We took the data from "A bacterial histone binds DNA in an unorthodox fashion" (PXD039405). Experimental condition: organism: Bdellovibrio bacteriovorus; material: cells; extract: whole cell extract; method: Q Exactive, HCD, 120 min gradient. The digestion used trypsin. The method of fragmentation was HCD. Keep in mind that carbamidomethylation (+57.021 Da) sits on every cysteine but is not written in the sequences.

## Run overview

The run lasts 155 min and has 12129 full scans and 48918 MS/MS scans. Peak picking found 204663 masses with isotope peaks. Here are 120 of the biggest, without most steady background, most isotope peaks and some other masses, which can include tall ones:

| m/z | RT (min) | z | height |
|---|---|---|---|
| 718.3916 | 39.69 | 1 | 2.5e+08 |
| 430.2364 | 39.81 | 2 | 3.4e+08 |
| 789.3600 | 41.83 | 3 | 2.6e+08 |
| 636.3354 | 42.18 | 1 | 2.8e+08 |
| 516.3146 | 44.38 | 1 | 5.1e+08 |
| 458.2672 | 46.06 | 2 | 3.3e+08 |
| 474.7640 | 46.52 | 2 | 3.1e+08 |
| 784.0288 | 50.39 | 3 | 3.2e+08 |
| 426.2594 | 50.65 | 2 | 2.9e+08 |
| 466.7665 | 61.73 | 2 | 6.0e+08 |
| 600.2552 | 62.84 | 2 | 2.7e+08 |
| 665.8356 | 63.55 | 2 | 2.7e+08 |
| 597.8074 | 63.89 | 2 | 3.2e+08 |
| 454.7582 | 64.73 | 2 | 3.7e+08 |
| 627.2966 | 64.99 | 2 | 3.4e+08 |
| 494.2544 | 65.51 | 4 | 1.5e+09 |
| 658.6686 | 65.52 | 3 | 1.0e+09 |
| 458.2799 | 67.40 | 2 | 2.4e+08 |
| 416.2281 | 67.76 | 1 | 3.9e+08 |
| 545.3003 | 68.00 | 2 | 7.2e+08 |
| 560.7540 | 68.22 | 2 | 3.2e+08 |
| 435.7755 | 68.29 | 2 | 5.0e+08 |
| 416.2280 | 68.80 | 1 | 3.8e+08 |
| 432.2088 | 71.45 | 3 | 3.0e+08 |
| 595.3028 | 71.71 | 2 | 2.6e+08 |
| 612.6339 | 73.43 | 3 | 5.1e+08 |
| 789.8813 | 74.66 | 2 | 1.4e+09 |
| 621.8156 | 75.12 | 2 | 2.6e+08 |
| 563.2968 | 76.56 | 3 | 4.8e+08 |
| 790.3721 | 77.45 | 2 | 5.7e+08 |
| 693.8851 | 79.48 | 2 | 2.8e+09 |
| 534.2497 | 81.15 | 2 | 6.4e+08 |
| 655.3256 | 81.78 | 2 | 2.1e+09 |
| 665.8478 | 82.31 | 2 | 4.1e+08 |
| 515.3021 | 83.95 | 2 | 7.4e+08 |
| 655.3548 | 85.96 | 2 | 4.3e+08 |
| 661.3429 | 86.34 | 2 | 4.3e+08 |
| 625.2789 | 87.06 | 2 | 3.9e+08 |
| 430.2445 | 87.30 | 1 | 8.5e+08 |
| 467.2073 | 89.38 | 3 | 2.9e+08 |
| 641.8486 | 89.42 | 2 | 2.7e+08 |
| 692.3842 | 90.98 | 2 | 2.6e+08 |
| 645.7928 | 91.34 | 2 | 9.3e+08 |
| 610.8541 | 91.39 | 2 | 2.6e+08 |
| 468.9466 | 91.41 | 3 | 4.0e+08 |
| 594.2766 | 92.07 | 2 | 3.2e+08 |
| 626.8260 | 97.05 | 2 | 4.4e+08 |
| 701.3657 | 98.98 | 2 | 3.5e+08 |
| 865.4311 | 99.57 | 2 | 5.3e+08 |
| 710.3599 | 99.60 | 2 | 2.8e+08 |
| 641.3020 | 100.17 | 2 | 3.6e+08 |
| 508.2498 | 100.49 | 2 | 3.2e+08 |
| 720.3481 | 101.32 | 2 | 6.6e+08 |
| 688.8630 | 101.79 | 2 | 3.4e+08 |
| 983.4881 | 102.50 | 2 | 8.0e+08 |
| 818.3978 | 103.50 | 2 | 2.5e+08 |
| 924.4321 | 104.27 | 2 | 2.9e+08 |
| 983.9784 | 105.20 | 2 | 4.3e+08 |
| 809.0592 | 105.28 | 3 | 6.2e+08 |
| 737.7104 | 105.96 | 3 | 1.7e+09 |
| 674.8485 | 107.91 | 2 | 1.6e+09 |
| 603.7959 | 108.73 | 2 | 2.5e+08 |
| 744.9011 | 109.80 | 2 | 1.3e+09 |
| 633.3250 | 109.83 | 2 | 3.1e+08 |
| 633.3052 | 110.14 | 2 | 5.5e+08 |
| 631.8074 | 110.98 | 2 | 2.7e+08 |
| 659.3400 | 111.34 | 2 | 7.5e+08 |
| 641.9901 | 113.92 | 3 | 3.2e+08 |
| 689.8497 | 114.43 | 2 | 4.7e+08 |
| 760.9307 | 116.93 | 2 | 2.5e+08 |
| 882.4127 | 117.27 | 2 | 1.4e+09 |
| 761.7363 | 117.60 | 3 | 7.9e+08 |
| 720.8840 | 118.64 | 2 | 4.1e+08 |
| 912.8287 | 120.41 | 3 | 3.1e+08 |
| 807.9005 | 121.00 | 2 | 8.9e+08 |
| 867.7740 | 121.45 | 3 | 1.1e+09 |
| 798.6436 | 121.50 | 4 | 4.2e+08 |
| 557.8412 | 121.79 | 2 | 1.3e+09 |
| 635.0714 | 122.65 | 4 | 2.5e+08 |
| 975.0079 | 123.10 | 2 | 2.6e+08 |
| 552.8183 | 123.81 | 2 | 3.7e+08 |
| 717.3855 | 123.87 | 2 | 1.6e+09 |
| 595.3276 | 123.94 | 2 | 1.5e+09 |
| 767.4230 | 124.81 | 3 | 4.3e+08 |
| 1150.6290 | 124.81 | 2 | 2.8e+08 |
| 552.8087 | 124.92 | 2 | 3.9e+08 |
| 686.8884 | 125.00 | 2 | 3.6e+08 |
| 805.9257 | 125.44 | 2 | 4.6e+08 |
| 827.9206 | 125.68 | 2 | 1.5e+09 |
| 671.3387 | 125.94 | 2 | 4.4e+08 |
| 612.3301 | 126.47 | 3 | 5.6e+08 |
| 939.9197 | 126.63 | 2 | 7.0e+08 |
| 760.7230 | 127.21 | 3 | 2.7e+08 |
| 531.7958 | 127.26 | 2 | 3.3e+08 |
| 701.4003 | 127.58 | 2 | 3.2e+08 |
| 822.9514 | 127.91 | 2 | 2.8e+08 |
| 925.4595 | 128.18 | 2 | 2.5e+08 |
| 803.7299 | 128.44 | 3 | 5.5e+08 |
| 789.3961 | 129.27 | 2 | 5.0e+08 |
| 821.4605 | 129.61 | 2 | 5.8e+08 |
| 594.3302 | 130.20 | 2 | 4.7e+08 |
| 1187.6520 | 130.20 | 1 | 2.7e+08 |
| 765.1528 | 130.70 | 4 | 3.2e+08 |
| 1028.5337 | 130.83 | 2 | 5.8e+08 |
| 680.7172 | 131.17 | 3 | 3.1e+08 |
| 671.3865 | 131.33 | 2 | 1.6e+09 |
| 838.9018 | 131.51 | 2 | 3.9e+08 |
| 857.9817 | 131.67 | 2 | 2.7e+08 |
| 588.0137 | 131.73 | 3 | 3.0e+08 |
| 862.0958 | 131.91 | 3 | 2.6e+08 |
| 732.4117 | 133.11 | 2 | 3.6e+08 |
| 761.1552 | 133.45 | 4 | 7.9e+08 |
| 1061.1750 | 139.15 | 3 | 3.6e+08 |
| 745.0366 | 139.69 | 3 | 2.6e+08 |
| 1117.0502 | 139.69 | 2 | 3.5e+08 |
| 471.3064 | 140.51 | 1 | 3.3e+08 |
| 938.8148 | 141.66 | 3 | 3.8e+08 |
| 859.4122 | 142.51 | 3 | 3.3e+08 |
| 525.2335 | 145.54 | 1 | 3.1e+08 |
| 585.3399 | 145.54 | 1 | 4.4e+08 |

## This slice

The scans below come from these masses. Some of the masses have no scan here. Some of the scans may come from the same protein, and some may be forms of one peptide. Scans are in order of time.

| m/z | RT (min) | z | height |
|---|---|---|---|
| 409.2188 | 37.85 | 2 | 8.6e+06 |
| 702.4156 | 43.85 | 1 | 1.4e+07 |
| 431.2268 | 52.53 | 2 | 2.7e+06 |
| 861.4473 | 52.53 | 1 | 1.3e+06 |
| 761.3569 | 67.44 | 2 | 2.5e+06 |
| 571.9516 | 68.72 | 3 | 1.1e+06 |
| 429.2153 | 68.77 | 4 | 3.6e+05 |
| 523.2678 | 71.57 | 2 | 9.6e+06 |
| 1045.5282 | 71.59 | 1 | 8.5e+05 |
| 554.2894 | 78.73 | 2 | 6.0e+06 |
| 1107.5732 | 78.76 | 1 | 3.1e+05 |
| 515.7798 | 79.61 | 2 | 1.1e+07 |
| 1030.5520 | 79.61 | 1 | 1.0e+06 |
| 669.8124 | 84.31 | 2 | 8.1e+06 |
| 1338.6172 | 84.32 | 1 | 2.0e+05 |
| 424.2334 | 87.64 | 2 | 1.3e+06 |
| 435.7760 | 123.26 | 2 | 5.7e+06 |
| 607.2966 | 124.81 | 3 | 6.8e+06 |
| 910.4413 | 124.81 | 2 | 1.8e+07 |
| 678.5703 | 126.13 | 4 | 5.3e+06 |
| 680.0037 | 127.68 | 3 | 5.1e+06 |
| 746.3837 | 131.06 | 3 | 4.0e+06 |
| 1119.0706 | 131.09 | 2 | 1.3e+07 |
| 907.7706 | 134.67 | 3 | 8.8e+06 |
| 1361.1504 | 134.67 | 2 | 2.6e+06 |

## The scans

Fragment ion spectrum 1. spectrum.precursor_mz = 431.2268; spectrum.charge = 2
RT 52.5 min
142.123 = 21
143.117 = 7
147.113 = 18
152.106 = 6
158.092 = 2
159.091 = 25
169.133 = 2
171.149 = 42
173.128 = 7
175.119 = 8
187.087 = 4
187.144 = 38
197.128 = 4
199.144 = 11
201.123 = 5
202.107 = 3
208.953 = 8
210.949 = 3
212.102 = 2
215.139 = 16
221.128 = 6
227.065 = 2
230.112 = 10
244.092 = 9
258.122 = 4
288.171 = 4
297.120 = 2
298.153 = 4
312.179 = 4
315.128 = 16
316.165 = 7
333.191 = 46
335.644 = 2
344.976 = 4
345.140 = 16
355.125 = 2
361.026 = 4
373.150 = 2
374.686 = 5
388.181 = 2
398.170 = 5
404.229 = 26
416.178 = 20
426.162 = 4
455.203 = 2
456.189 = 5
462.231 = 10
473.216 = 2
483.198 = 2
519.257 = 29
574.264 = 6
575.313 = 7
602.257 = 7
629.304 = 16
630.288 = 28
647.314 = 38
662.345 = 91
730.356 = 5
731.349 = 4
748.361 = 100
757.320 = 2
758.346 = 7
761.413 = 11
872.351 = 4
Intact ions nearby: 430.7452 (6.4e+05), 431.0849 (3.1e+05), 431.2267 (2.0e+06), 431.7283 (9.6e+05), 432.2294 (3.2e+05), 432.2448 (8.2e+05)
Peptide: ITQDAWK, 0.99
Source protein: Cysteine--tRNA ligase (cysS, Q6MKR7)
Peak labels: 748.361 y6, 333.191 y2, 187.144 a2, 647.314 y5, 519.257 y4, 630.288 y5-NH3, 404.229 y3, 159.091 immonium W, 416.178 internal-TQDA, 147.113 y1, 629.304 y5-H2O, 345.140 internal-TQD, 315.128 internal-QDA, 215.139 b2, 230.112 internal-TQ, 244.092 internal-QD, 316.165 y2-NH3, 374.686 y6^2, 730.356 y6-H2O, 258.122 internal-AW, 197.128 b2-H2O, 373.150 internal-DAW, 212.102 internal-TQ-H2O

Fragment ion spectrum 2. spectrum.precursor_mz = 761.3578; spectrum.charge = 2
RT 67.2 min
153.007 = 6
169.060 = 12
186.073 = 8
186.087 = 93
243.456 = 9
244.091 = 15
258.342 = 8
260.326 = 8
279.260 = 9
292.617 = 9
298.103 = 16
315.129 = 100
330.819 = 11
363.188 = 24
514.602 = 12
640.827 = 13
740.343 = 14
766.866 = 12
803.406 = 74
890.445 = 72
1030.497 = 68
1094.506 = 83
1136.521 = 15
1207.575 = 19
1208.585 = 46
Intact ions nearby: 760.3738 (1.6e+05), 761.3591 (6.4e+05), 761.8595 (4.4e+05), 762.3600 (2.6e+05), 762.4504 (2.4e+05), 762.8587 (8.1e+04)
Peptide: ANELGM[Oxidation]SPTELSEK, 0.90
Source protein: Cysteine--tRNA ligase (cysS, Q6MKR7)
Peak labels: 315.129 b3, 186.087 b2, 1094.506 y10, 803.406 y7, 890.445 y8, 1030.497 y10-CH4SO, 363.188 y3, 1207.575 y11, 298.103 b3-NH3, 244.091 internal-NE, 169.060 b2-NH3

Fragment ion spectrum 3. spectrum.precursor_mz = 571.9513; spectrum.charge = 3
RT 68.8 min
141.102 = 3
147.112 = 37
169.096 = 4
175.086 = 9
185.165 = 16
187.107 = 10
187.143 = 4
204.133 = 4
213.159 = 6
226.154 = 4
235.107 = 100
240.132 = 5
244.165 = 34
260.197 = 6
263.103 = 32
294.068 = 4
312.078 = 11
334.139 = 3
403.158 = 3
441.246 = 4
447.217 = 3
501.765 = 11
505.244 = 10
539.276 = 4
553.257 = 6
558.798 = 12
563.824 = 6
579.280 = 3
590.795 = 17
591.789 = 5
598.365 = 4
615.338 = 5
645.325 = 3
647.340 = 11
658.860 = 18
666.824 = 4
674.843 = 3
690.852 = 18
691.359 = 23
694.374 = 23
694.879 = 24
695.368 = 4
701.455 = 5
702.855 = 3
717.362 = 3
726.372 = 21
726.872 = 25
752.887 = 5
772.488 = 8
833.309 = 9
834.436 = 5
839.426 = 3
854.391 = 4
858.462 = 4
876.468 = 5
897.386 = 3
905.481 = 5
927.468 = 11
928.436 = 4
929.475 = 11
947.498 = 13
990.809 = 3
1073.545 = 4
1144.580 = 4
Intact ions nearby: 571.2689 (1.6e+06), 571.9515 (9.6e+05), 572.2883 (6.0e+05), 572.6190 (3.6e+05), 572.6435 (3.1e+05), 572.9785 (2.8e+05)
Peptide: DFASLGLRPHDM[Oxidation]NPK, 0.99
Source protein: Cysteine--tRNA ligase (cysS, Q6MKR7)
Peak labels: 235.107 a2, 147.112 y1, 244.165 y2, 263.103 b2, 726.872 y13^2+i, 694.879 y13-CH4SO^2+i, 691.359 y12^2+i, 694.374 y13-CH4SO^2, 726.372 y13^2, 658.860 y12-CH4SO^2, 690.852 y12^2, 590.795 y10^2, 558.798 y10-CH4SO^2, 647.340 y11^2, 505.244 y4, 615.338 y11-CH4SO^2, 226.154 y2-H2O, 539.276 b10-NH3^2, 854.391 y7, 441.246 y4-CH4SO, 717.362 y13-H2O^2, 334.139 b3, 403.158 b4-H2O

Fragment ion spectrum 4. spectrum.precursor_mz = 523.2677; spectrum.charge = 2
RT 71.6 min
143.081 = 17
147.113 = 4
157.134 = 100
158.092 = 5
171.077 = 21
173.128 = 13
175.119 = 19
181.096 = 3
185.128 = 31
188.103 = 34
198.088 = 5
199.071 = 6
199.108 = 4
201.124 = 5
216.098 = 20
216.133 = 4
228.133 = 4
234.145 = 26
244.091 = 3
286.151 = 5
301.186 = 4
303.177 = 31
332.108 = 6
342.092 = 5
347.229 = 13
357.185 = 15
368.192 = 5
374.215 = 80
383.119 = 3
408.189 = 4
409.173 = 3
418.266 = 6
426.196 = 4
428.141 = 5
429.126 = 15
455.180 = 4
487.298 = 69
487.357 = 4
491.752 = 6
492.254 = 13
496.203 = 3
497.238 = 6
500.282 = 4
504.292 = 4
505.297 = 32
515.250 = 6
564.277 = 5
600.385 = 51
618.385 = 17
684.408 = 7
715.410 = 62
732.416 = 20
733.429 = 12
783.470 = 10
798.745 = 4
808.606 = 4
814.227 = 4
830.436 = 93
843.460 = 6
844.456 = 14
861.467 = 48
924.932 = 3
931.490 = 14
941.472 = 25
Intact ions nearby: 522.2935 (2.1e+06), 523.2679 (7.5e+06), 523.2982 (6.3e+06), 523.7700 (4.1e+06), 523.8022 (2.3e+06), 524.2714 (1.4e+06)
Peptide: NTDDLLAGAR, 0.99
Source protein: Cysteine--tRNA ligase (cysS, Q6MKR7)
Peak labels: 830.436 y8, 374.215 y4, 487.298 y5, 715.410 y7, 600.385 y6, 188.103 a2, 303.177 y3, 216.098 b2, 175.119 y1, 357.185 y4-NH3, 429.126 b4-NH3, 931.490 y9, 332.108 internal-TDD, 199.071 b2-NH3, 428.141 b4-H2O, 198.088 b2-H2O, 286.151 y3-NH3, 158.092 y1-NH3
Another precursor seems to contribute: AIENLSAISK (2+), giving 147.113 y1, 185.128 b2, 234.145 y2, 347.229 y3, 418.266 y4, 505.297 y5, 618.385 y6, 861.467 y8

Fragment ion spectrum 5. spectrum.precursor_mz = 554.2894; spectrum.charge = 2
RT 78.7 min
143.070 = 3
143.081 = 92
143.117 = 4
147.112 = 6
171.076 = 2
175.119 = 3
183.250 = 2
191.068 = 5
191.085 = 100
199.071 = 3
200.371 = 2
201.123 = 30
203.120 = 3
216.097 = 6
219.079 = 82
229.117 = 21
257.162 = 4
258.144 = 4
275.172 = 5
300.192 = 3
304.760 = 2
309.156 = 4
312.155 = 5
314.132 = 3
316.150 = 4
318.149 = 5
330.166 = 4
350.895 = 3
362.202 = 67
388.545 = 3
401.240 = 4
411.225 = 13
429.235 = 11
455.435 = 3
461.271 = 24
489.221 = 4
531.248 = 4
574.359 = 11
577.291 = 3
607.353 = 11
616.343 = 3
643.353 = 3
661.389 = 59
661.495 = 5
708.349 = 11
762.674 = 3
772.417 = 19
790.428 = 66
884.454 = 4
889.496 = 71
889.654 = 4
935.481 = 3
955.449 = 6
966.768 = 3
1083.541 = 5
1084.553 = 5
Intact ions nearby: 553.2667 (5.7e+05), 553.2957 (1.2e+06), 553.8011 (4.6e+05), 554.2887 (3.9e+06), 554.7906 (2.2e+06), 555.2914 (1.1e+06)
Peptide: SMVESLVSQK, 0.99
Source protein: Cysteine--tRNA ligase (cysS, Q6MKR7)
Peak labels: 191.085 a2, 219.079 b2, 889.496 y8, 362.202 y3, 790.428 y7, 661.389 y6, 201.123 internal-SL, 461.271 y4, 229.117 internal-VE, 772.417 y7-H2O, 429.235 internal-VESL, 574.359 y5, 216.097 internal-SQ, 147.112 y1, 318.149 b3, 312.155 internal-ESL-H2O, 275.172 y2, 258.144 y2-NH3, 257.162 y2-H2O, 316.150 internal-VES, 330.166 internal-ESL, 300.192 internal-SLV

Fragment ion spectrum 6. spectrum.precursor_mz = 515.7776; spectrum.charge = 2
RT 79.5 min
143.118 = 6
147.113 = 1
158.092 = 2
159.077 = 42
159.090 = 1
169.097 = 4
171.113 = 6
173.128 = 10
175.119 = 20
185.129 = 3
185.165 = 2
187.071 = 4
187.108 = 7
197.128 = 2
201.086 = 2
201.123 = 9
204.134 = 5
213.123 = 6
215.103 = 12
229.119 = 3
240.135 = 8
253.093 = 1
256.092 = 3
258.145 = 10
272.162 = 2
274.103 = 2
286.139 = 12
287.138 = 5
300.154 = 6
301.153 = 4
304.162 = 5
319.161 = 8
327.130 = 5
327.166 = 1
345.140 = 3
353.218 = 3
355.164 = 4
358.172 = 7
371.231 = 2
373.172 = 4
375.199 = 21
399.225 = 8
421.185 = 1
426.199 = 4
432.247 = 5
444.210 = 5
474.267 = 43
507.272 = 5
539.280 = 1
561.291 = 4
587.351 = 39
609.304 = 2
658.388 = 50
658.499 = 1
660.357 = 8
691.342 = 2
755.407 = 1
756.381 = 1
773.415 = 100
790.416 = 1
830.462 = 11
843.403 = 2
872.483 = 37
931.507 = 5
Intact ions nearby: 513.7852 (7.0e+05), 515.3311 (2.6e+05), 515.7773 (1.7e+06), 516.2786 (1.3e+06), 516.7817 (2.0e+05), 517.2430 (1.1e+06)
Peptide: SAVDALVAER, 0.90
Source protein: Cysteine--tRNA ligase (cysS, Q6MKR7)
Peak labels: 773.415 y7, 658.388 y6, 474.267 y4, 159.077 b2, 587.351 y5, 872.483 y8, 375.199 y3, 175.119 y1, 286.139 internal-AVD, 215.103 internal-VD, 258.145 b3, 240.135 b3-H2O, 399.225 internal-VDAL, 358.172 y3-NH3, 187.108 internal-VD-CO, 171.113 internal-AV, 143.118 internal-AV-CO, 300.154 internal-DAL, 304.162 y2, 287.138 y2-NH3, 444.210 b5, 507.272 precursor-NH3^2, 187.071 internal-DA, 373.172 b4, 355.164 b4-H2O, 426.199 b5-H2O, 185.129 internal-AL, 201.086 internal-AE, 158.092 y1-NH3, 755.407 y7-H2O, 539.280 b6-H2O

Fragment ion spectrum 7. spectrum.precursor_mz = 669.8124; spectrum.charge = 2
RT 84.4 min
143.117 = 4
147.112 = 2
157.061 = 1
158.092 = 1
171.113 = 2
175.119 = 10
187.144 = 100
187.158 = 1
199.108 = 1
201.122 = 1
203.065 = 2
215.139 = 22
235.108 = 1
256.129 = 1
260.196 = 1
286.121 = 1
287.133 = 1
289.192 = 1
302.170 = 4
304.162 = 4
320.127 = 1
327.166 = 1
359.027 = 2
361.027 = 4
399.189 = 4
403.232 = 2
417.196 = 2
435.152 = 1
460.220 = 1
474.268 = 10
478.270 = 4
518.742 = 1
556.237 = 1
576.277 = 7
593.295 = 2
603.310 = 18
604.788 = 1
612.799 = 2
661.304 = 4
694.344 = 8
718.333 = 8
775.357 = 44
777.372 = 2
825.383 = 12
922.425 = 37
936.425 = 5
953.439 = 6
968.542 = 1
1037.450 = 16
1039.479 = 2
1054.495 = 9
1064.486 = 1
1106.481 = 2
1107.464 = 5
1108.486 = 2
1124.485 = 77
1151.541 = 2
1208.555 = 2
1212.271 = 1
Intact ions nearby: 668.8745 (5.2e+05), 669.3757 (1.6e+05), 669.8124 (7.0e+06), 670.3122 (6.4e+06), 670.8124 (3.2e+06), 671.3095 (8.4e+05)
Peptide: TLSDFGDEAVER, 0.99
Source protein: Cysteine--tRNA ligase (cysS, Q6MKR7)
Peak labels: 187.144 a2, 1124.485 y10, 775.357 y7, 922.425 y8, 215.139 b2, 603.310 y5, 1037.450 y9, 175.119 y1, 474.268 y4, 718.333 y6, 1107.464 y10-NH3, 143.117 internal-AV-CO, 399.189 b4-H2O, 304.162 y2, 302.170 b3, 661.304 precursor-NH3^2, 1106.481 y10-H2O, 403.232 y3, 417.196 b4, 171.113 internal-AV, 203.065 internal-SD, 158.092 y1-NH3, 287.133 y2-NH3, 435.152 internal-DFGD, 201.122 internal-LS
Another precursor seems to contribute: MGPTQMTDSMIK (2+), giving 147.112 y1, 260.196 y2, 286.121 b3, 478.270 y4, 593.295 y5, 694.344 y6, 825.383 y7, 953.439 y8, 1054.495 y9, 1151.541 y10

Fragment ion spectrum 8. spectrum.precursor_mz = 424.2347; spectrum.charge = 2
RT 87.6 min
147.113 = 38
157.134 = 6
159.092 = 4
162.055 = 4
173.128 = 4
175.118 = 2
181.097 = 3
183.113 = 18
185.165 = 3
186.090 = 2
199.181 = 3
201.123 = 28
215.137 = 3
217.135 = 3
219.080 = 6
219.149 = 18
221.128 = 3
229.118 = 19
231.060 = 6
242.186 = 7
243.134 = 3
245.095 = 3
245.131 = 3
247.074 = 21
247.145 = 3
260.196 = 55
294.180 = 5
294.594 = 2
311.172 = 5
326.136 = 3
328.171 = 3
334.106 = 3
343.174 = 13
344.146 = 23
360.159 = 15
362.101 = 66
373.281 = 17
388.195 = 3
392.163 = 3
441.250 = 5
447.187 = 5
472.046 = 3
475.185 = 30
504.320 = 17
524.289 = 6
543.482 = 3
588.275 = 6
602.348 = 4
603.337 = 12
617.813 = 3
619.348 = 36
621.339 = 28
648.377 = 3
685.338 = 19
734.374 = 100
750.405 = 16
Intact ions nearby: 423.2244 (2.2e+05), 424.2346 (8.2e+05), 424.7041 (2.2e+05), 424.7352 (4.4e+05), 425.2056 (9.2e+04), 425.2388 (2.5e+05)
Peptide: LDDMLLK, 0.99
Source protein: Cysteine--tRNA ligase (cysS, Q6MKR7)
Peak labels: 734.374 y6, 362.101 internal-DDM, 260.196 y2, 147.113 y1, 619.348 y5, 475.185 b4, 201.123 a2, 344.146 b3, 247.074 internal-DM, 229.118 b2, 504.320 y4, 373.281 y3, 360.159 internal-DML, 242.186 y2-H2O, 231.060 internal-DD, 219.080 internal-DM-CO, 447.187 a4, 245.131 internal-ML, 326.136 b3-H2O, 217.135 internal-ML-CO

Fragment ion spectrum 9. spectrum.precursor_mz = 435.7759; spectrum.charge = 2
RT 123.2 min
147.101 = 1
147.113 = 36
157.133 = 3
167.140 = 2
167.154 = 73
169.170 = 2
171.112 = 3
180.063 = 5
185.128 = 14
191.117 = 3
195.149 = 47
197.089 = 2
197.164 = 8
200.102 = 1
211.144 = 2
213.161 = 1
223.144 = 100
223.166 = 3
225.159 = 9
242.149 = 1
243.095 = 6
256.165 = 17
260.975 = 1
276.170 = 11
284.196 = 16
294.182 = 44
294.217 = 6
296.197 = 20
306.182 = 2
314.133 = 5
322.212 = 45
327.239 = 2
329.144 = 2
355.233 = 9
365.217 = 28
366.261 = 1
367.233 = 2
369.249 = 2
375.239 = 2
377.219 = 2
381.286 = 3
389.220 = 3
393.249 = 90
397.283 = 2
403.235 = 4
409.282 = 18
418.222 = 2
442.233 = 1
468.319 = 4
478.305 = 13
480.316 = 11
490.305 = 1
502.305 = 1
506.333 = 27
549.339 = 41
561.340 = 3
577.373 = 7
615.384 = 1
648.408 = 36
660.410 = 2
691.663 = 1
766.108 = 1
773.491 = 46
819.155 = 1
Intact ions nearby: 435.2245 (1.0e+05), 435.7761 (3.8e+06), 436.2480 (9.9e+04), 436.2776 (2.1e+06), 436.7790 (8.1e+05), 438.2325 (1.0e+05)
Peptide: LGPPVLFK, 0.25 or LGPPLVFK, 0.05
The peaks leave doubt about the order of one residue pair.
Source protein: Sugar transferase (AZI85_16050, A0A150WTV5), if the peptide is right
Peak labels for the leading candidate: 294.182 y2, 147.113 y1, 365.217 b4, 506.333 y4, 276.170 y2-H2O, 577.373 b6, 171.112 b2

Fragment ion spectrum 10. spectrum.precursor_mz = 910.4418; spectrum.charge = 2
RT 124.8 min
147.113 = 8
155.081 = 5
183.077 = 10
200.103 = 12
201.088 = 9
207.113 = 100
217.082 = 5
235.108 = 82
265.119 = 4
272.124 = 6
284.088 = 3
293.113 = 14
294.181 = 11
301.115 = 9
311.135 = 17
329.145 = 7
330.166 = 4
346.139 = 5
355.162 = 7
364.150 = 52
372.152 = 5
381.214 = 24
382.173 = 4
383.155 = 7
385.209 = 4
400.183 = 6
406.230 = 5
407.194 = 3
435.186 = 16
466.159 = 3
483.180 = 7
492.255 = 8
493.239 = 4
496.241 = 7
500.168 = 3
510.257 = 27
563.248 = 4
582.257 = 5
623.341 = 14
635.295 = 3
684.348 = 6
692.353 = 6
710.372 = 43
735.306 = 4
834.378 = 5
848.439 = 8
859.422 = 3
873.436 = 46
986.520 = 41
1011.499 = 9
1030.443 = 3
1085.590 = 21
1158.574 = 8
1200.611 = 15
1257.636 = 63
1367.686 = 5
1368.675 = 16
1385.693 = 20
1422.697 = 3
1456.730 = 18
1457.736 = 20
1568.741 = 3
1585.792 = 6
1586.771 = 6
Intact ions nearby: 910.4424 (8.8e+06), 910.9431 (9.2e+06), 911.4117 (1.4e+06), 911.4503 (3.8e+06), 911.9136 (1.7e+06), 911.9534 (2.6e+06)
Peptide: AYEAQGDVLYSIESFK, 0.99
Source protein: Cysteine--tRNA ligase (cysS, Q6MKR7)
Peak labels: 207.113 a2, 235.108 b2, 1257.636 y11, 364.150 b3, 873.436 y7, 710.372 y6, 986.520 y8, 510.257 y4, 381.214 y3, 1085.590 y9, 1385.693 y12, 1457.736 y13+i, 1456.730 y13, 311.135 internal-EAQ-H2O, 435.186 b4, 1368.675 y12-NH3, 1200.611 y10, 623.341 y5, 293.113 internal-YE, 200.103 internal-AQ, 294.181 y2, 183.077 internal-EA-H2O, 301.115 internal-QGD, 201.088 internal-EA, 147.113 y1, 329.145 internal-EAQ, 272.124 internal-GDV, 1585.792 y14, 684.348 y12-H2O^2, 400.183 internal-QGDV, 346.139 b3-H2O, 217.082 internal-ES, 372.152 internal-AQGD, 1367.686 y12-H2O, 385.209 internal-GDVL, 563.248 b5, 330.166 internal-SIE, 265.119 internal-YE-CO, 1568.741 y14-NH3, 407.194 a4

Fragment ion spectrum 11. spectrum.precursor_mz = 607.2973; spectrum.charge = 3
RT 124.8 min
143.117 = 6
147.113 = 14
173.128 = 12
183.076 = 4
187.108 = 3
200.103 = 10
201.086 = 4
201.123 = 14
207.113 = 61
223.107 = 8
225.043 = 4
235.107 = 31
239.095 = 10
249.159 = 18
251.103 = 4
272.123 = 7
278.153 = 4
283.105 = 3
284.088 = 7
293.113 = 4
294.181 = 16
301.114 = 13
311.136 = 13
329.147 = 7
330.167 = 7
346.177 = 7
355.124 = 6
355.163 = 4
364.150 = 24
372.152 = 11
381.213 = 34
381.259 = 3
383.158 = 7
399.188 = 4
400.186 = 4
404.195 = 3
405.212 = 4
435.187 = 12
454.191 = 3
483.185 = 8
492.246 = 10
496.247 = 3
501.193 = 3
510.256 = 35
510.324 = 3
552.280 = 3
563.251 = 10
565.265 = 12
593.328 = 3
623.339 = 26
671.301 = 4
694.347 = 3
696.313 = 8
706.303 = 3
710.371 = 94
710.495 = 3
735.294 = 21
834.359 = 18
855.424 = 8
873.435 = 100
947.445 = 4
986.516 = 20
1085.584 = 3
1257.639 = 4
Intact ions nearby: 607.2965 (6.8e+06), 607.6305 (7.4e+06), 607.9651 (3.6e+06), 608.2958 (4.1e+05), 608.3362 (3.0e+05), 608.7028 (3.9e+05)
Same neutral mass as scan 10, at another charge and at about the same time. Shared peaks include that scan's y3, y4, y5, y6, y7, y8, y9 and y11.
Peptide: AYEAQGDVLYSIESFK, 0.99
Source protein: Cysteine--tRNA ligase (cysS, Q6MKR7)
Peak labels: 873.435 y7, 710.371 y6, 207.113 a2, 510.256 y4, 381.213 y3, 235.107 b2, 623.339 y5, 364.150 b3, 735.294 b7, 986.516 y8, 834.359 b8, 294.181 y2, 201.123 internal-SI, 147.113 y1, 301.114 internal-QGD, 311.136 internal-EAQ-H2O, 173.128 internal-SI-CO, 435.187 b4, 372.152 internal-AQGD, 492.246 y4-H2O, 200.103 internal-AQ, 563.251 b5, 223.107 internal-YS-CO, 855.424 y7-H2O, 329.147 internal-EAQ, 330.167 internal-SIE, 272.123 internal-GDV, 251.103 internal-YS, 1257.639 y11, 201.086 internal-EA, 183.076 internal-EA-H2O, 293.113 internal-YE, 947.445 b9, 1085.584 y9

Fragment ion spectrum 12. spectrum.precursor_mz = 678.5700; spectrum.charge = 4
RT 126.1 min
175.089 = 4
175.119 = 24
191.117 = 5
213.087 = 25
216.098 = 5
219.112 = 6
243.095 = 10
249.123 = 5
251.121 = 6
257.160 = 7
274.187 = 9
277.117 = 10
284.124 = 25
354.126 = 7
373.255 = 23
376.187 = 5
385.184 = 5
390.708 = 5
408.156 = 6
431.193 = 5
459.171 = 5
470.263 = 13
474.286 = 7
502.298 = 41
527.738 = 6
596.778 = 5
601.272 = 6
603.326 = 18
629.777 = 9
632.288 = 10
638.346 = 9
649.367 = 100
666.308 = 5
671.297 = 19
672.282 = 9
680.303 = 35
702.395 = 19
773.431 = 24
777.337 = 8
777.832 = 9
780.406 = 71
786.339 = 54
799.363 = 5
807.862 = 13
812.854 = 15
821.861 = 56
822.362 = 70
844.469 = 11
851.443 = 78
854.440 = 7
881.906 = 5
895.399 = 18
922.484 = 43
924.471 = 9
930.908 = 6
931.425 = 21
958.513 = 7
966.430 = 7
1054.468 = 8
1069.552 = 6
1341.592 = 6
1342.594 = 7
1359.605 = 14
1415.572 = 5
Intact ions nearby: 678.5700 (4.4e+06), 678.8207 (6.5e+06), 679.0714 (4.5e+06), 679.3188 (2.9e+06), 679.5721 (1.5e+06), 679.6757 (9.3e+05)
Peptide: KVEEAMNHDFGTPDAFAAMFEVVR, 0.99
Source protein: Cysteine--tRNA ligase (cysS, Q6MKR7)
Peak labels: 649.367 y5, 851.443 y7, 780.406 y6, 822.362 b15^2+i, 821.861 b15^2, 786.339 b14^2, 922.484 y8, 502.298 y4, 680.303 b12^2, 213.087 internal-PD, 284.124 internal-PDA, 175.119 y1, 373.255 y3, 671.297 b6-NH3, 895.399 b16^2, 812.854 b15-H2O^2, 1359.605 b12, 277.117 internal-FE, 629.777 b11^2, 274.187 y2, 777.832 b14-NH3^2, 777.337 b14-H2O^2, 1054.468 b9, 1342.594 b12-NH3, 257.160 y2-NH3, 966.430 b18^2, 219.112 internal-AF, 527.738 b9^2, 1069.552 y9, 930.908 b17^2, 1341.592 b12-H2O, 408.156 internal-MFE, 601.272 b10^2, 376.187 internal-FEV, 191.117 internal-AF-CO, 249.123 internal-FE-CO, 431.193 internal-PDAF, 390.708 y6^2

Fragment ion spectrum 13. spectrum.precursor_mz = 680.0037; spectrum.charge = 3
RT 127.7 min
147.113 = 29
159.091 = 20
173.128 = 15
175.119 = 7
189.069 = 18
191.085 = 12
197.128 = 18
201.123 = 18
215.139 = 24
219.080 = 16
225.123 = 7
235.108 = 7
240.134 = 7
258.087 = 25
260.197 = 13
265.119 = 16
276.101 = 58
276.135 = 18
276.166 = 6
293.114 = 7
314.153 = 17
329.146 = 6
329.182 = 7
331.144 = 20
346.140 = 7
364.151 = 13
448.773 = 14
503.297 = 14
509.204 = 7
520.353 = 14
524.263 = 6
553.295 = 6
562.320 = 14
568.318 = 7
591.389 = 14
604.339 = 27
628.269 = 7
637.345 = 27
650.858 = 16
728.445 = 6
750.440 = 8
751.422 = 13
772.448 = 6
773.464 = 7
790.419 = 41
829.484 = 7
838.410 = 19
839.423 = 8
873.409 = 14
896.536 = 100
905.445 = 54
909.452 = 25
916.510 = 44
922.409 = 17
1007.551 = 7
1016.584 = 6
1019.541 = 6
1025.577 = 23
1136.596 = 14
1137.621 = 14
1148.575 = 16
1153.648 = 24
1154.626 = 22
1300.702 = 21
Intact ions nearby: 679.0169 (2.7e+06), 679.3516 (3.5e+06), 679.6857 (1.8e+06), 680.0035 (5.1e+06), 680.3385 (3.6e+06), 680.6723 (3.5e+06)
Peptide: MGSMMSLFQEPAHAFLIK, 0.99
Source protein: Cysteine--tRNA ligase (cysS, Q6MKR7)
Peak labels: 896.536 y8, 276.101 b3, 147.113 y1, 637.345 internal-PAHAFL, 258.087 b3-H2O, 1153.648 y10, 1025.577 y9, 1300.702 y11, 189.069 b2, 650.858 y11^2, 448.773 y8^2, 591.389 y5, 520.353 y4, 260.197 y2, 568.318 y10-H2O^2, 524.263 internal-PAHAF, 728.445 y6
Another precursor seems to contribute: EYAYYAQEIDWTNLTR (3+), giving 175.119 y1, 276.166 y2, 293.114 b2, 364.151 b3, 503.297 y4, 604.339 y5, 790.419 y6, 905.445 y7

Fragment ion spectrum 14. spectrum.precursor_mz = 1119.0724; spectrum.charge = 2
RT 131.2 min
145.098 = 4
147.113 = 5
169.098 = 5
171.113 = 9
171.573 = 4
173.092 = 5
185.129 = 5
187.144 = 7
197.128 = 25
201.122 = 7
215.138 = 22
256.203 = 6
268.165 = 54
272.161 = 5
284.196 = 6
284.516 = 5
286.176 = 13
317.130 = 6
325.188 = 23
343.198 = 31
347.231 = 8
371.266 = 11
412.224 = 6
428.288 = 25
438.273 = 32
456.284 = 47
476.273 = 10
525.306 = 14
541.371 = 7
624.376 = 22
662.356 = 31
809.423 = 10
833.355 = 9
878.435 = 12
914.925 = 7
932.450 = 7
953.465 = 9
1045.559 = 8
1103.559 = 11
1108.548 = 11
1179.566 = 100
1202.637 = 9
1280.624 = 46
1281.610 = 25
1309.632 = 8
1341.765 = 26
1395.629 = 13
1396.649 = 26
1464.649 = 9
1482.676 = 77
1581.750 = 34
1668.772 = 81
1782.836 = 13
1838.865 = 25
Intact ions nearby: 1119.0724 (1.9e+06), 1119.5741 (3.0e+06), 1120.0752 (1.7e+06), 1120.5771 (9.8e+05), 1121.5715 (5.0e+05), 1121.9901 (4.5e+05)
Peptide: ITALGISVSDTPEGSFWEVTK, 0.99
Source protein: Cysteine--tRNA ligase (cysS, Q6MKR7)
Peak labels: 1179.566 y10, 1668.772 y15, 1482.676 y13, 268.165 b3-H2O, 456.284 b5, 1280.624 y11, 1581.750 y14, 438.273 b5-H2O, 662.356 y5, 343.198 internal-TALG, 428.288 a5, 1838.865 y17, 197.128 b2-H2O, 215.138 b2, 286.176 b3, 1395.629 y12, 878.435 y7-H2O, 476.273 y4, 809.423 y6, 171.113 internal-LG, 1464.649 y13-H2O, 953.465 y8, 347.231 y3, 187.144 a2, 201.122 internal-IS, 284.196 internal-LGI, 147.113 y1, 185.129 internal-AL, 173.092 internal-TA, 145.098 internal-TA-CO

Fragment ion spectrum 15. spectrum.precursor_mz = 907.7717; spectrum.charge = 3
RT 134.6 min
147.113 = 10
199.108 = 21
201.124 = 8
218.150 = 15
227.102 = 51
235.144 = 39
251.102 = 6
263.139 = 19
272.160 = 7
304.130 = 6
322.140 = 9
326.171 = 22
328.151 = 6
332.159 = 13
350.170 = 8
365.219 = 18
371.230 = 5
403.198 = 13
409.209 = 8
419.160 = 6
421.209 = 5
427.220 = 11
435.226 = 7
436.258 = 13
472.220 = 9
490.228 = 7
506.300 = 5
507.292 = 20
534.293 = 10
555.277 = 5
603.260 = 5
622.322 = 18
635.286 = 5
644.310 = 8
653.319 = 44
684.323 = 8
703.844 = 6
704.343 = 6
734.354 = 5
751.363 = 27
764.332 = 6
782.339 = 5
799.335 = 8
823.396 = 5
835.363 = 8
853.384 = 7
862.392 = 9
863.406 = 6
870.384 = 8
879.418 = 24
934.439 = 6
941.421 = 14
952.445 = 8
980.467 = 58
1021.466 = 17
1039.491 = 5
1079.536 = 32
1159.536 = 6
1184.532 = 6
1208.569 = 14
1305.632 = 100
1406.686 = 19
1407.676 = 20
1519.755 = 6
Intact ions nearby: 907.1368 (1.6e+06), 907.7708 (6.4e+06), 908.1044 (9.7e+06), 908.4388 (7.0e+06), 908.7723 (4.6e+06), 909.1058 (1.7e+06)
Peptide: VYSALSMAESYLTPEVTQEDAAFAK, 0.99
Source protein: Cysteine--tRNA ligase (cysS, Q6MKR7)
Peak labels: 1305.632 y12, 980.467 y9, 227.102 internal-PE, 653.319 y12^2, 235.144 a2, 1079.536 y10, 751.363 y7, 879.418 y8, 326.171 internal-PEV, 199.108 internal-TP, 507.292 y5, 263.139 b2, 1406.686 y13, 365.219 y3, 622.322 y6, 1021.466 b10-H2O, 218.150 y2, 1208.569 y11, 403.198 b4-H2O, 436.258 y4, 332.159 b3-H2O, 427.220 internal-TPEV, 147.113 y1, 534.293 b5, 322.140 internal-YSA, 862.392 y8-NH3, 201.124 y2-NH3, 350.170 b3, 644.310 y12-H2O^2, 952.445 b9, 684.323 internal-PEVTQE, 272.160 internal-SAL, 435.226 internal-YSAL, 251.102 internal-YS, 704.343 y13^2+i, 703.844 y13^2, 1519.755 y14, 1184.532 b11-H2O, 328.151 internal-TPE, 419.160 internal-SMAE, 934.439 b9-H2O, 304.130 internal-YSA-H2O, 734.354 b7-H2O, 421.209 b4, 506.300 a5, 823.396 b8, 555.277 internal-PEVTQ

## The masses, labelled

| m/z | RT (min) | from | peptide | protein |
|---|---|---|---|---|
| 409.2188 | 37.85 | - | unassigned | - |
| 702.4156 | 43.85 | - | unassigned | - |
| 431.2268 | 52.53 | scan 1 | ITQDAWK | cysS |
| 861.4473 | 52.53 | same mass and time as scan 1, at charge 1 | ITQDAWK | cysS |
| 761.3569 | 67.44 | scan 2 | ANELGM[Oxidation]SPTELSEK | cysS |
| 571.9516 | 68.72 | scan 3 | DFASLGLRPHDM[Oxidation]NPK | cysS |
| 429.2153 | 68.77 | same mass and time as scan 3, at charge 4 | DFASLGLRPHDM[Oxidation]NPK | cysS |
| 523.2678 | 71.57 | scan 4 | NTDDLLAGAR | cysS |
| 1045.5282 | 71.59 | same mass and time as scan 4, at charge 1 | NTDDLLAGAR | cysS |
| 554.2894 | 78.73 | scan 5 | SMVESLVSQK | cysS |
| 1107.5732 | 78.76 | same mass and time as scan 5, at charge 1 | SMVESLVSQK | cysS |
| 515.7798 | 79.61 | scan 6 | SAVDALVAER | cysS |
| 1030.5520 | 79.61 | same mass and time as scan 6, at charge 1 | SAVDALVAER | cysS |
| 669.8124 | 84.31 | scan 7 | TLSDFGDEAVER | cysS |
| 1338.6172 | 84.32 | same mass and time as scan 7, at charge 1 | TLSDFGDEAVER | cysS |
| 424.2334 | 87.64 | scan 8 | LDDMLLK | cysS |
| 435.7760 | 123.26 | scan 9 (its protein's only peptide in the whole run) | LGPPVLFK (only a guess) | Sugar transferase (A0A150WTV5), if the peptide is right (rests on one peptide) |
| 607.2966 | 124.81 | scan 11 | AYEAQGDVLYSIESFK | cysS |
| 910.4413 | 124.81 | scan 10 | AYEAQGDVLYSIESFK | cysS |
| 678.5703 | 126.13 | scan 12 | KVEEAMNHDFGTPDAFAAMFEVVR | cysS |
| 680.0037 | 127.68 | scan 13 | MGSMMSLFQEPAHAFLIK | cysS |
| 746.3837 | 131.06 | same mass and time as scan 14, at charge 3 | ITALGISVSDTPEGSFWEVTK | cysS |
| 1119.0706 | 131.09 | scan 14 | ITALGISVSDTPEGSFWEVTK | cysS |
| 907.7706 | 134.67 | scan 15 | VYSALSMAESYLTPEVTQEDAAFAK | cysS |
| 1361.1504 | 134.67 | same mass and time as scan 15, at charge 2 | VYSALSMAESYLTPEVTQEDAAFAK | cysS |

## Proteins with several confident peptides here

- Scans 1, 2, 3, 4, 5, 6, 7, 8, 10, 11, 12, 13, 14 and 15: 13 peptides of Cysteine--tRNA ligase (cysS, Q6MKR7). These scans cover residues 78-91, 99-113, 123-132, 134-149, 158-167, 299-310, 318-373, 403-427, 434-443 and 462-482 of its 482 residues.